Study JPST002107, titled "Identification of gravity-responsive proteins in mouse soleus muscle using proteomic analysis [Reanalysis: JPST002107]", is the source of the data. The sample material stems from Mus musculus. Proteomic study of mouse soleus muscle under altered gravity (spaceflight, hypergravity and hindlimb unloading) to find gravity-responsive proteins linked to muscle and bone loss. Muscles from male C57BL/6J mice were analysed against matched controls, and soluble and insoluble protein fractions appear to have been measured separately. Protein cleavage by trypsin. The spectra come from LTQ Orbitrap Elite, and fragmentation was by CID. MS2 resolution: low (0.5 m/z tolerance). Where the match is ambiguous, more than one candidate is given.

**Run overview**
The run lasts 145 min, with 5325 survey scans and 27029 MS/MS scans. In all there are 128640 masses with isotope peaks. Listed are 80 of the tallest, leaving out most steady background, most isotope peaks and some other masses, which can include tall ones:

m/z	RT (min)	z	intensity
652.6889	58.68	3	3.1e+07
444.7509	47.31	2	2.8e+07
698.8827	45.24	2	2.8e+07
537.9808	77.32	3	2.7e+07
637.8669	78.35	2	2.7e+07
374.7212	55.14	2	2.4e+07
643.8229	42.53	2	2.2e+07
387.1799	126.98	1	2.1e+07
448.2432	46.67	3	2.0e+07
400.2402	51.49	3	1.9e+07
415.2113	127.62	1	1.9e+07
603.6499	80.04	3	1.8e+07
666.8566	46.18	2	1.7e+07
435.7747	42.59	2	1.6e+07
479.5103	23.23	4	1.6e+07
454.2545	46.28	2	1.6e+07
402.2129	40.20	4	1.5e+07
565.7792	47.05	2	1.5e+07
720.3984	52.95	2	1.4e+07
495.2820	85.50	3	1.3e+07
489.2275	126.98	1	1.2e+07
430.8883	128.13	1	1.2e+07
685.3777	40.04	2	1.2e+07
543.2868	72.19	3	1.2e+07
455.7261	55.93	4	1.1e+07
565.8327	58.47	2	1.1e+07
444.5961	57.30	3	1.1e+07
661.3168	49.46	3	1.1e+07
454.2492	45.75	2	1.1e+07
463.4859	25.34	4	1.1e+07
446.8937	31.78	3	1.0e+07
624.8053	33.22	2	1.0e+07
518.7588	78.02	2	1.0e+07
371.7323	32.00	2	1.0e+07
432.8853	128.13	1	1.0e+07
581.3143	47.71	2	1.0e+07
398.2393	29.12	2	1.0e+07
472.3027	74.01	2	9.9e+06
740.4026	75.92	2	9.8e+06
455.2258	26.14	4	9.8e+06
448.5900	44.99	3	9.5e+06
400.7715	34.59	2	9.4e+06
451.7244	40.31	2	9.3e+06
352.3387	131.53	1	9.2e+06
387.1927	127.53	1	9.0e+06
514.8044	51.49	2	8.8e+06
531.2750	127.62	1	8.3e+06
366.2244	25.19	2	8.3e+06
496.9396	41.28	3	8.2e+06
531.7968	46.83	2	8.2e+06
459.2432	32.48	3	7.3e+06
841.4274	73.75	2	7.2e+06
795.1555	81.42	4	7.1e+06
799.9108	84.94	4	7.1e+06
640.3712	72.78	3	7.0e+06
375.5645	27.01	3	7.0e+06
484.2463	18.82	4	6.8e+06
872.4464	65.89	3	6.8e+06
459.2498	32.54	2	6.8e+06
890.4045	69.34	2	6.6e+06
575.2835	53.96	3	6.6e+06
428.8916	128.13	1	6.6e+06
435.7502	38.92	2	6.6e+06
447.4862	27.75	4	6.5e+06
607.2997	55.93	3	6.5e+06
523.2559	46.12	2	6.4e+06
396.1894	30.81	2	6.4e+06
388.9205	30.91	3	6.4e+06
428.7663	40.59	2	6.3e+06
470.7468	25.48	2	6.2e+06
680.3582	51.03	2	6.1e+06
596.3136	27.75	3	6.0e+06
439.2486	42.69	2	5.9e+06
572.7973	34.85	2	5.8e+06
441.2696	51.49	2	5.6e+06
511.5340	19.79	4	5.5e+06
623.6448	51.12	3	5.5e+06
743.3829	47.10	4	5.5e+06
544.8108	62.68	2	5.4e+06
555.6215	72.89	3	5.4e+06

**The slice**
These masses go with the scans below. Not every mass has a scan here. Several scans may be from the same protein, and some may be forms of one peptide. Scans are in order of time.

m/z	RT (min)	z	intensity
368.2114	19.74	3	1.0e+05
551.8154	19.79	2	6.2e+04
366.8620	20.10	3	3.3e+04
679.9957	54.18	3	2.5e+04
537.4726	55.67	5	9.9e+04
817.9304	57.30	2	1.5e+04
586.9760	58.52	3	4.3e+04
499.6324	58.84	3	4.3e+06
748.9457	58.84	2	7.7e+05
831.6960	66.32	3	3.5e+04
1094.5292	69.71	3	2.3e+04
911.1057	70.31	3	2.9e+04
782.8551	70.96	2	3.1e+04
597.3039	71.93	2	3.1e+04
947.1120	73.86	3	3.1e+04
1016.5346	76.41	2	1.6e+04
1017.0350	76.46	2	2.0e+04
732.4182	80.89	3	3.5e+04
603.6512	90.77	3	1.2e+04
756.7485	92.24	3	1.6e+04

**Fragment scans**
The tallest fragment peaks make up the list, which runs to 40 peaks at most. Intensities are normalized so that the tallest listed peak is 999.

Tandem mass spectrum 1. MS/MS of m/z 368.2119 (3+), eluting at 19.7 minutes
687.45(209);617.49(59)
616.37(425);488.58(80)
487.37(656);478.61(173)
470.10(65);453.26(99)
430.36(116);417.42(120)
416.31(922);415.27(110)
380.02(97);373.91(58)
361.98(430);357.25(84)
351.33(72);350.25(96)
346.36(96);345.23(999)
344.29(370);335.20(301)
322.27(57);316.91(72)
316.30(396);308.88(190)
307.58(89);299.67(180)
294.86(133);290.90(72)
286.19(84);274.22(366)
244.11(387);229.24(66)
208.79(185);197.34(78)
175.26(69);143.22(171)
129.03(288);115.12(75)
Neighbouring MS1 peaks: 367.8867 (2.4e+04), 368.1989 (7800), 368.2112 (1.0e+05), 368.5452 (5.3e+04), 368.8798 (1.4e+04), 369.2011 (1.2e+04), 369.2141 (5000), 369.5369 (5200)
Interpretation: AGQSAAKRQGK via the M+1 peak 85% or LKSDTAAAAVR 10%
More than one sequence is compatible with the scan.
Explained peaks for the first candidate: b2 at 129.03; a3 at 229.24; b6(2+) at 244.11; b7(2+) at 307.58; y5(2+) at 308.88; parent-H2O(3+) at 361.98; y7(2+) at 380.02; b5 at 415.27; b10(2+) or y9-H2O(2+) at 478.61; y9(2+) at 487.37; y5 at 616.37; y5 isotope at 617.49; y6 at 687.45

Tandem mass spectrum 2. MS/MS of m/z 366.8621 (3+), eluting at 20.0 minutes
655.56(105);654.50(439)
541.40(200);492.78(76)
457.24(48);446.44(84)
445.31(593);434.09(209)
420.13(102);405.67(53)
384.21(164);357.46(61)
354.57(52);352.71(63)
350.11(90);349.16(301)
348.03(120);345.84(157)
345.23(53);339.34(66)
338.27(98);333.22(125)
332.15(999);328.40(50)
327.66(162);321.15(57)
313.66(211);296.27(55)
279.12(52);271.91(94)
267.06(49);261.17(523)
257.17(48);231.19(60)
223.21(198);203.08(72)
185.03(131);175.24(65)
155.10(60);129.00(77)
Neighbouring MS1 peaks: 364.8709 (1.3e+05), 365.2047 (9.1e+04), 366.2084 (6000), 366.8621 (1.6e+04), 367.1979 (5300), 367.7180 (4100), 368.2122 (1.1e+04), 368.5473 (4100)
Interpretation: M[+15.9949]GHAGAIIAGGK 45% or VSGSGGHAAINK via the M+1 peak 15% or none of these 40%
More than one sequence is compatible with the scan.
Explained peaks for the first candidate: y5(2+) at 223.21; y3 at 261.17; b7(2+) at 327.66; y4 at 332.15; b8(2+) at 384.21; b9(2+) at 420.13; y5 at 445.31; y5 isotope at 446.44; b6 or y6-NH3 at 541.40; b7 at 654.50; b7 isotope at 655.56

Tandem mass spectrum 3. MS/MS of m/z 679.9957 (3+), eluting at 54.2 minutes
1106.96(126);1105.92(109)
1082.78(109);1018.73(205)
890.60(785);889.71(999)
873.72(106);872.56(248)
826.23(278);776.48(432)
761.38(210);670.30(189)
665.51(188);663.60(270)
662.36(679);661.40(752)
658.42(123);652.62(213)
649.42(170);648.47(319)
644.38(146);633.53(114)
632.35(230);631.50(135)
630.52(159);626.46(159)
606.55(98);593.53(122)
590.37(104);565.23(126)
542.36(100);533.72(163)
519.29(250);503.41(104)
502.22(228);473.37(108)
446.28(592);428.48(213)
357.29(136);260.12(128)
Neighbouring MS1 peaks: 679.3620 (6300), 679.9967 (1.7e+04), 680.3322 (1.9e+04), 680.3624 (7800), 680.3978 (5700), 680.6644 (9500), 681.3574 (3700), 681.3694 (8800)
Interpretation: [+57.0215]-AMKDEEKMELQEMQLK 50% or AMK[+57.0215]DEEKMELQEMQLK 15% or AM[+57.0215]KDEEKMELQEMQLK 5% or none of these 30%
The site of the modification is ambiguous.
Explained peaks for the first candidate: b2 or y2 at 260.12; y4 at 519.29; y10-H2O(2+) or y5-H2O at 630.52; b5 at 632.35; b5 isotope at 633.53; y5 at 648.47; y5 isotope at 649.42; b6 at 761.38; y6 at 776.48; y13(2+) or b13(2+) at 826.23; y7-NH3 or b7-NH3 at 872.56; y7 at 889.71; y8 at 1018.73

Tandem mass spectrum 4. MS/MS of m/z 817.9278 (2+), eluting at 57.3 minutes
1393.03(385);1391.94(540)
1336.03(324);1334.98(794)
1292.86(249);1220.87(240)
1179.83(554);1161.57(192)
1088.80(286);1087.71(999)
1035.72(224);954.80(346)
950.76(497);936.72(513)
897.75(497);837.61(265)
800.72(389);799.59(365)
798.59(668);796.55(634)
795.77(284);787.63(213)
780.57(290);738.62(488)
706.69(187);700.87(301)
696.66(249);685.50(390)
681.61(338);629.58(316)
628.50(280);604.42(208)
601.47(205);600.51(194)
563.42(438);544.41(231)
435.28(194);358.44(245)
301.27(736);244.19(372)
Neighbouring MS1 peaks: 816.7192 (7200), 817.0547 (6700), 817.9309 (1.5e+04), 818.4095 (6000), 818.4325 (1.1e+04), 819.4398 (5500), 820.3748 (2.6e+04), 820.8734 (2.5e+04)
Interpretation: YAAELHLVH[+57.0215]WNPK 55% or YAAELHLVHWNPK[+57.0215] 10% or none of these 35%
The site of the modification is ambiguous.
Explained peaks for the first candidate: y2 at 244.19; y3 at 358.44; b4 at 435.28; y4 at 544.41; b6 at 685.50; b11(2+) at 696.66; y5 at 738.62; b7-H2O at 780.57; b7 at 798.59; b7 isotope at 799.59; y6 at 837.61; b8 at 897.75; y7 at 950.76; y8 at 1087.71; y8 isotope at 1088.80; b11 at 1391.94; b11 isotope at 1393.03

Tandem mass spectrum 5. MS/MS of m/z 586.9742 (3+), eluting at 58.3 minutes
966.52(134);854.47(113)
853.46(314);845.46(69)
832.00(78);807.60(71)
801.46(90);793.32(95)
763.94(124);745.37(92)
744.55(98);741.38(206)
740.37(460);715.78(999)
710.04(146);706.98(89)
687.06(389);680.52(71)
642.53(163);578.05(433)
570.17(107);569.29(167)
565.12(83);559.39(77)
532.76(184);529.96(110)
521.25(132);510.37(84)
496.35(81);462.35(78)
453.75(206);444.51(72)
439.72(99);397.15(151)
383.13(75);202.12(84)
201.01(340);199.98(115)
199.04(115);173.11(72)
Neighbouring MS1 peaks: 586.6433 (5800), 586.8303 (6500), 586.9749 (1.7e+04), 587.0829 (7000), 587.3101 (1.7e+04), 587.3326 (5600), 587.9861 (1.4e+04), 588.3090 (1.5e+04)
Interpretation: [+57.0215]-DNGKHALIIYDDLSK 45% or DNGK[+57.0215]HALIIYDDLSK 20% or DNGKH[+57.0215]ALIIYDDLSK 15% or D[+57.0215]NGKHALIIYDDLSK 5% or none of these 15%
The site of the modification is ambiguous.
Explained peaks for the first candidate: b1 at 173.11; b7(2+) at 397.15; b8(2+) at 453.75; y4 at 462.35; b9(2+) at 510.37; y14(3+) at 529.96; y5-H2O at 559.39; b6 at 680.52; b12(2+) at 706.98; y6 at 740.37; y6 isotope at 741.38; b7 at 793.32; y7 at 853.46; y7 isotope at 854.47; y8 at 966.52

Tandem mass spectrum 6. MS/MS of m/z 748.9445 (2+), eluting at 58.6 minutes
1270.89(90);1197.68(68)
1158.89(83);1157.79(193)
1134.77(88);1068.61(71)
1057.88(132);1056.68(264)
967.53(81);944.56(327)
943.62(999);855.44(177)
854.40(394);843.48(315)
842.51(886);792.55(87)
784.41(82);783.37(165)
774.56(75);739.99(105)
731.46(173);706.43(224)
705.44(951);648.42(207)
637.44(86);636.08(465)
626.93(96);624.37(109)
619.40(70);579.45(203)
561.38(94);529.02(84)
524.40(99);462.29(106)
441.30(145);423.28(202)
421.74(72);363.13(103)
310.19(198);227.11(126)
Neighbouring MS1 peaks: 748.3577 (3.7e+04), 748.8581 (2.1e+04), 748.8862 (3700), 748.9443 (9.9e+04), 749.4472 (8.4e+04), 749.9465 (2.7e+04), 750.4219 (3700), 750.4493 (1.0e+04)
Interpretation: LILTLTHGSVVSTR 99%
Explained peaks: b2 at 227.11; y3 at 363.13; y8(2+) at 421.74; b4-H2O at 423.28; b4 at 441.30; y4 at 462.29; y10(2+) at 529.02; y5 at 561.38; y11(2+) at 579.45; y12-H2O(2+) at 626.93; y12(2+) at 636.08; b6-H2O at 637.44; y6 at 648.42; y7 at 705.44; y7 isotope at 706.43; parent-H2O(2+) at 739.99; b7-H2O at 774.56; b7 at 792.55; y8 at 842.51; y8 isotope at 843.48; y9 at 943.62; y9 isotope at 944.56; y10 at 1056.68; y10 isotope at 1057.88; b11 at 1134.77; y11 at 1157.79; y11 isotope at 1158.89; y12 at 1270.89

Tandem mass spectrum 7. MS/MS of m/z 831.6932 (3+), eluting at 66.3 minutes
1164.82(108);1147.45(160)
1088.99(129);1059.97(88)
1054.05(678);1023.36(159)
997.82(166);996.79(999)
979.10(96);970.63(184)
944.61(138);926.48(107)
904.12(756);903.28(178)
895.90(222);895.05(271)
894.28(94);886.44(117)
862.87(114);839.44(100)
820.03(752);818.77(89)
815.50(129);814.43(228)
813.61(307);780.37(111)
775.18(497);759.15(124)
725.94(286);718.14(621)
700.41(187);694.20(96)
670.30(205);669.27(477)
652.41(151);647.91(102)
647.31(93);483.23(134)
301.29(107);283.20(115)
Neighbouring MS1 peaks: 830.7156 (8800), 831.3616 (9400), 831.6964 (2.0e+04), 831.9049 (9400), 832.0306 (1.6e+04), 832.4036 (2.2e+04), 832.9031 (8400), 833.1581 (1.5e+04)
Interpretation: EAGENWQEN[+0.9840]PETYEDSFYKR 30% or EAGENWQENPETYEDSFYKR via the M+1 peak 25% or EAGENWQ[+0.9840]ENPETYEDSFYKR 15% or EAGEN[+0.9840]WQENPETYEDSFYKR 10% or none of these 20%
Explained peaks for the first candidate: b5-H2O at 483.23; y10(2+) at 669.27; b12(2+) at 694.20; y5 at 700.41; y11(2+) at 718.14; y12(2+) or b13(2+) at 775.18; y6 or b7 at 815.50; y14-H2O(2+) at 895.05; y14(2+) at 904.12; b8-H2O or y7-H2O at 926.48; y7 at 944.61; y15(2+) at 996.79; y16(2+) at 1054.05; y18(2+) at 1147.45

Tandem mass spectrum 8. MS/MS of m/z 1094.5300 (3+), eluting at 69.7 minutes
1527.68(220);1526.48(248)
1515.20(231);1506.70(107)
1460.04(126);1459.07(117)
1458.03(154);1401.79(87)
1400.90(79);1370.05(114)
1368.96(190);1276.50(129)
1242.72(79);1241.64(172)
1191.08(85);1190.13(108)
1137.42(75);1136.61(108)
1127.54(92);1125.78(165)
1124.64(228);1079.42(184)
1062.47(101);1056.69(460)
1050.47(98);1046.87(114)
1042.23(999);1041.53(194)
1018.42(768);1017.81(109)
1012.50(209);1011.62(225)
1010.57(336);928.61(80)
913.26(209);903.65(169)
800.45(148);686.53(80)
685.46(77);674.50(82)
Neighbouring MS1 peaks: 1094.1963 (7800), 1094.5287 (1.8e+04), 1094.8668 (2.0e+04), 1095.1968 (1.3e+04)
Interpretation: TKPFAWGDGN[+0.9840]HTLFHNPHVNPLPTGYEHP 40% or TKPFAWGDGNHTLFHN[+0.9840]PHVNPLPTGYEHP 35% or TKPFAWGDGNHTLFHNPHVN[+0.9840]PLPTGYEHP 5% or none of these 20%
The site of the modification is ambiguous.
Explained peaks for the first candidate: y6-H2O at 685.46; y7 at 800.45; b8 at 903.65; y16(2+) at 928.61; y9 at 1010.57; y9 isotope at 1011.62; y27(3+) at 1018.42; b19(2+) at 1079.42; y10 at 1124.64; y10 isotope at 1125.78; b20(2+) at 1136.61; y21(2+) at 1190.13; b22(2+) at 1241.64; y23(2+) at 1276.50; y13 at 1458.03; y13 isotope at 1459.07; b27(2+) at 1515.20

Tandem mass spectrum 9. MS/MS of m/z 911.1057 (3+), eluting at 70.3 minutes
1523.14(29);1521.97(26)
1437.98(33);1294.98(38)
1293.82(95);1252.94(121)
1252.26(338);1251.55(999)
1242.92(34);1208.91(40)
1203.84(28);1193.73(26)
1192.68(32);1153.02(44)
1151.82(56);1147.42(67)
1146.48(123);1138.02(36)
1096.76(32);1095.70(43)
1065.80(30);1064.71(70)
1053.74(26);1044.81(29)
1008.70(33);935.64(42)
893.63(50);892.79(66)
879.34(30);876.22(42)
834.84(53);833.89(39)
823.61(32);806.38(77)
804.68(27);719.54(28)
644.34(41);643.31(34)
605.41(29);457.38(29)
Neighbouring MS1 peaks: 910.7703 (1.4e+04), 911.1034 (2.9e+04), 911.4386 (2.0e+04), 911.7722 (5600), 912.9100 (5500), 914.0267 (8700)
Interpretation: TKPIWTRNPDDITQ[+0.9840]EEYGEFYK 45% or TKPIWTRN[+0.9840]PDDITQEEYGEFYK 25% or TKPIWTRNPDDITQEEYGEFYK via the M+1 peak 10% or none of these 20%
Explained peaks for the first candidate: y3 at 457.38; b12(2+) at 719.54; y6 at 806.38; y7 at 935.64; y17(2+) at 1053.74; y18(2+) at 1146.48; y20(2+) at 1251.55; b12 at 1437.98; b13-NH3 at 1521.97

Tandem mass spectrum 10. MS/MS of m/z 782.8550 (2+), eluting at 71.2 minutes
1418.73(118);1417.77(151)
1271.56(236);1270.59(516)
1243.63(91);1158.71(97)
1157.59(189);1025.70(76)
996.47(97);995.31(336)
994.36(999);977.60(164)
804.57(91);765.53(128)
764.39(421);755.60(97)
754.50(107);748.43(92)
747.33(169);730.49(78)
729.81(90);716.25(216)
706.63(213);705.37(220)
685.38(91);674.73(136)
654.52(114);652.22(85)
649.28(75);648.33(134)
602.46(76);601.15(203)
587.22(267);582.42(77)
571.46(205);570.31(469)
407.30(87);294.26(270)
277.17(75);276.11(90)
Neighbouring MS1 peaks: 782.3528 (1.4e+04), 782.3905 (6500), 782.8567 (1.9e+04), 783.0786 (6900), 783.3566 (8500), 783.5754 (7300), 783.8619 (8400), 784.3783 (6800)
Interpretation: not identified

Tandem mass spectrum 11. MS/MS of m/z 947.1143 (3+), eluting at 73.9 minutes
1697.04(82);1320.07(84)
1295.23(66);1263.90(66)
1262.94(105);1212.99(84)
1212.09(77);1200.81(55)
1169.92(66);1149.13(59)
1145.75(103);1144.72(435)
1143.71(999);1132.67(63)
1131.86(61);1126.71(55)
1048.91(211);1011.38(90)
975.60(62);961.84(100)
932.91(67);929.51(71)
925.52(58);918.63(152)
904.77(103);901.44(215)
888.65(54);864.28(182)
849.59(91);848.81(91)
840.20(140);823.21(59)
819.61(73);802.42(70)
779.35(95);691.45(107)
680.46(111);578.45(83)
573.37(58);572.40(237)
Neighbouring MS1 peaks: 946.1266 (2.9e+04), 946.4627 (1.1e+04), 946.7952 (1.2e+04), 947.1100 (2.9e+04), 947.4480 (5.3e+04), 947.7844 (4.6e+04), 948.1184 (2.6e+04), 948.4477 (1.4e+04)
Interpretation: [+57.0215]-GSNTC[+57.0215]ELVFEDC[+57.0215]KVPAANVLSQESK 35% or none of these 65%
Explained peaks: y11(2+) at 572.40; y5 at 578.45; y6 at 691.45; b7-NH3 at 802.42; b7 at 819.61; b14-H2O(2+) at 840.20; b8-NH3 at 901.44; y8 at 904.77; b8 at 918.63; y17(2+) at 961.84; y9 at 975.60; y18(2+) at 1011.38; y11-NH3 at 1126.71; b20(2+) at 1131.86; y11 at 1143.71; y11 isotope at 1144.72; y21(2+) at 1212.09; y22(2+) at 1262.94; y23(2+) at 1320.07; b14 at 1697.04

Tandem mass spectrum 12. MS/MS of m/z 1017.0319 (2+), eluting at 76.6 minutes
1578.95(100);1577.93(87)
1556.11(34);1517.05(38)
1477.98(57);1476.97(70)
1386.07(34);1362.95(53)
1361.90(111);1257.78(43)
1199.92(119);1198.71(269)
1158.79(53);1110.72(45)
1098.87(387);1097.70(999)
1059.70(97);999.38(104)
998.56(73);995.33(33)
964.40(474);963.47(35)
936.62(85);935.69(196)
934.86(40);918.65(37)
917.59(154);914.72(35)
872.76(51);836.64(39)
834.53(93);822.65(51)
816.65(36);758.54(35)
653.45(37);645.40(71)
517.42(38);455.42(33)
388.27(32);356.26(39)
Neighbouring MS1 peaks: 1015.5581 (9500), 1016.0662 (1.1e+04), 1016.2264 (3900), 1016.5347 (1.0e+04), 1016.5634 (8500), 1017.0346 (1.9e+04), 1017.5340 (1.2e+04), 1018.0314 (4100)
Interpretation: EIIVTDYTPQNLQELQK via the M+1 peak 90%
Explained peaks: b3 at 356.26; y3 at 388.27; b4 at 455.42; y4 at 517.42; y5 at 645.40; b6-H2O at 653.45; y6 at 758.54; b7-H2O at 816.65; b7 at 834.53; y7 at 872.76; b8-H2O at 917.59; b8-H2O isotope at 918.65; b8 at 935.69; b8 isotope at 936.62; y9 at 1097.70; y9 isotope at 1098.87; y10 at 1198.71; b11-NH3 at 1257.78; y11 at 1361.90; y11 isotope at 1362.95; y12 at 1476.97; y12 isotope at 1477.98; y13 at 1577.93; y13 isotope at 1578.95

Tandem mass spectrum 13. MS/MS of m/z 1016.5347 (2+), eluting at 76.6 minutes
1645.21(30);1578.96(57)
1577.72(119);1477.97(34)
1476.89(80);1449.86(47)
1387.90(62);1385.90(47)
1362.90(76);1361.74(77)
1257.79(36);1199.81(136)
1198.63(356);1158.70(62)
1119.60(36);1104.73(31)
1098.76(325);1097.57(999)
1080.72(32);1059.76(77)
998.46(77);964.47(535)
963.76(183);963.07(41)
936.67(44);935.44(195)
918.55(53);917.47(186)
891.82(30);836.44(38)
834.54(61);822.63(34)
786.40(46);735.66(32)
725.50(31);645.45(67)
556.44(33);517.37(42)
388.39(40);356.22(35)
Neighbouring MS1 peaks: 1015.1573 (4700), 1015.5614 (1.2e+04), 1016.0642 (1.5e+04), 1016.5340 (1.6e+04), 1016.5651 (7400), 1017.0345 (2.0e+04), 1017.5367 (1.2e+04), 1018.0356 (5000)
Interpretation: EIIVTDYTPQNLQELQK 99%
Explained peaks: b3 at 356.22; y3 at 388.39; y4 at 517.37; b5 at 556.44; y5 at 645.45; b7 at 834.54; b8-H2O at 917.47; b8-H2O isotope at 918.55; b8 at 935.44; y9-NH3 at 1080.72; y9 at 1097.57; y9 isotope at 1098.76; y10 at 1198.63; y10 isotope at 1199.81; b11-NH3 at 1257.79; y11 at 1361.74; y11 isotope at 1362.90; b12 at 1387.90; y12 at 1476.89; y12 isotope at 1477.97; y13 at 1577.72

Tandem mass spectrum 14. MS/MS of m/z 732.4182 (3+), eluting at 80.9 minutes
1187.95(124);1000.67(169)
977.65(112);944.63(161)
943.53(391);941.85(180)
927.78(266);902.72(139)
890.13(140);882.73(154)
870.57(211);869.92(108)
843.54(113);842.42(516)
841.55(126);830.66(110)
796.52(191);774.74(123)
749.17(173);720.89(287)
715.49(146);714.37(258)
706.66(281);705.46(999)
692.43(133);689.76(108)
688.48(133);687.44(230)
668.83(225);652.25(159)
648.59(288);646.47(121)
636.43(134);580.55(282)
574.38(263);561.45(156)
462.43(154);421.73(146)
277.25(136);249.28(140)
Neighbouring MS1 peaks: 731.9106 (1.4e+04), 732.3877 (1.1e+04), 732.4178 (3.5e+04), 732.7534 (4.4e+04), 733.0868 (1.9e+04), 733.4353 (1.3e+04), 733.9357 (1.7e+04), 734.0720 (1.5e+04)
Against scan 6, the neutral mass is about 698.36 Da heavier. Recurring here: scan 6's y4, y5, y6, y7, y8 and y9.
Interpretation: ELVDGK[+57.0215]LILTLTHGSVVSTR 65% or none of these 35%
Explained peaks: y4 at 462.43; y5 at 561.45; y16(3+) at 580.55; y6 at 648.59; y7-H2O at 687.44; y7-H2O isotope at 688.48; y19(3+) at 689.76; y13(2+) at 692.43; y7 at 705.46; y7 isotope at 706.66; y14(2+) at 749.17; b14(2+) at 774.74; y15(2+) at 841.55; y8 at 842.42; y8 isotope at 843.54; y16(2+) at 869.92; y17(2+) at 927.78; y9 at 943.53; y9 isotope at 944.63

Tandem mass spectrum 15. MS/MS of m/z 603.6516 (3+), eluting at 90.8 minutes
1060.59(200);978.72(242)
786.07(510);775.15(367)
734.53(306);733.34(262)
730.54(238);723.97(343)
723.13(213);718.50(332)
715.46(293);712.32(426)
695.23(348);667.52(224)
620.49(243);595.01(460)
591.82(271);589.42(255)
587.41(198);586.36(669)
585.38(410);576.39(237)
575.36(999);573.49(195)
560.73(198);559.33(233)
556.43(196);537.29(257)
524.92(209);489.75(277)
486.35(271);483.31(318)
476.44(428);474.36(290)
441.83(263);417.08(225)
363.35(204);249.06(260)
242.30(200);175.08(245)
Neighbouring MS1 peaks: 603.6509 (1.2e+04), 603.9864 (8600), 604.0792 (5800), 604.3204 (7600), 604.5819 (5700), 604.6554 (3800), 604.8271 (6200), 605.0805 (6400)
Interpretation: [+57.0215]-GFGSDKESILELITSR 45% or GFGSDK[+57.0215]ESILELITSR 15% or GFGSDKE[+57.0215]SILELITSR 5% or none of these 35%
The site of the modification is ambiguous.
Explained peaks for the first candidate: y1 at 175.08; y3 at 363.35; y4 at 476.44; b9(2+) at 489.75; b10-H2O(2+) at 537.29; y5 at 589.42; b12(2+) at 667.52; y6 at 718.50; b13(2+) at 723.97; b9 at 978.72

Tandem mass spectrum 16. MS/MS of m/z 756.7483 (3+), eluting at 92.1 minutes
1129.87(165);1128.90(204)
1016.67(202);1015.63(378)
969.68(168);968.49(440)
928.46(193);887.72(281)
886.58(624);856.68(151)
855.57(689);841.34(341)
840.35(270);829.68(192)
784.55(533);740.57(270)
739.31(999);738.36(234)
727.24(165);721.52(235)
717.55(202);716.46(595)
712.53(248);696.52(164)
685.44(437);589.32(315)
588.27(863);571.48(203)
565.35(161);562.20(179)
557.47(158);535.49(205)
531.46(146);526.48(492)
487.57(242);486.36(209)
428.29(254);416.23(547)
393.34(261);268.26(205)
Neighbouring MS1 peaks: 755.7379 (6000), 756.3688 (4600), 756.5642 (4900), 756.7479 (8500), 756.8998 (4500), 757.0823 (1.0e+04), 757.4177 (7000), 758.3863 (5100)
Interpretation: [+57.0215]-REVENVAITALEGLKGDLAGR 60% or REVE[+57.0215]NVAITALEGLKGDLAGR 5% or RE[+57.0215]VENVAITALEGLKGDLAGR 5% or none of these 30%
The site of the modification is ambiguous.
Explained peaks for the first candidate: y4 at 416.23; b7(2+) at 428.29; y5 at 531.46; b9(2+) at 535.49; y6 at 588.27; y6 isotope at 589.32; b5 at 685.44; y7 at 716.46; y7 isotope at 717.55; b6 at 784.55; y8 at 829.68; b15(2+) at 841.34; b7 at 855.57; b7 isotope at 856.68; y9 at 886.58; y9 isotope at 887.72; b8 at 968.49; b8 isotope at 969.68; y10 at 1015.63; y10 isotope at 1016.67; y11 at 1128.90; y11 isotope at 1129.87

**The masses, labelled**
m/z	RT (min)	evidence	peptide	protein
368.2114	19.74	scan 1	AGQSAAKRQGK via the M+1 peak	Tpp2
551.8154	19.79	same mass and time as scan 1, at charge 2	AGQSAAKRQGK via the M+1 peak	Tpp2
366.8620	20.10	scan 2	M[+15.9949]GHAGAIIAGGK (only a guess)	Suclg1, if the peptide is right
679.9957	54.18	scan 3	[+57.0215]-AMKDEEKMELQEMQLK (only a guess)	Tpm2, if the peptide is right
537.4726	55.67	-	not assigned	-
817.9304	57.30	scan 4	YAAELHLVH[+57.0215]WNPK (uncertain)	Ca3, if the peptide is right
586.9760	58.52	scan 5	[+57.0215]-DNGKHALIIYDDLSK (site uncertain)	Atp5f1a
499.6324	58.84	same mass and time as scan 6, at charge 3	LILTLTHGSVVSTR	Fabp3
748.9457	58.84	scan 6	LILTLTHGSVVSTR	Fabp3
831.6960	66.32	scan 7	EAGENWQEN[+0.9840]PETYEDSFYKR (only a guess)	Cacna2d1, if the peptide is right
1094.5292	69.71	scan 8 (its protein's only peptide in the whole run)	TKPFAWGDGN[+0.9840]HTLFHNPHVNPLPTGYEHP (only a guess)	Cox6a2, if the peptide is right (rests on one peptide)
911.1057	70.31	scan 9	TKPIWTRNPDDITQ[+0.9840]EEYGEFYK (only a guess)	Hsp90ab1, if the peptide is right
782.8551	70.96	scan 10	not assigned	-
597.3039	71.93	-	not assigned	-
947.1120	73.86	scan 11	[+57.0215]-GSNTC[+57.0215]ELVFEDC[+57.0215]KVPAANVLSQESK (only a guess)	Ivd, if the peptide is right
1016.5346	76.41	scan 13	EIIVTDYTPQNLQELQK	Inmt
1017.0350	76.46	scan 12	EIIVTDYTPQNLQELQK via the M+1 peak	Inmt
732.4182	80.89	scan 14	ELVDGK[+57.0215]LILTLTHGSVVSTR (uncertain)	Fabp3, if the peptide is right
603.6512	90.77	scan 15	[+57.0215]-GFGSDKESILELITSR (only a guess)	Anxa6, if the peptide is right
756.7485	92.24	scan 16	[+57.0215]-REVENVAITALEGLKGDLAGR (uncertain)	Ckmt2, if the peptide is right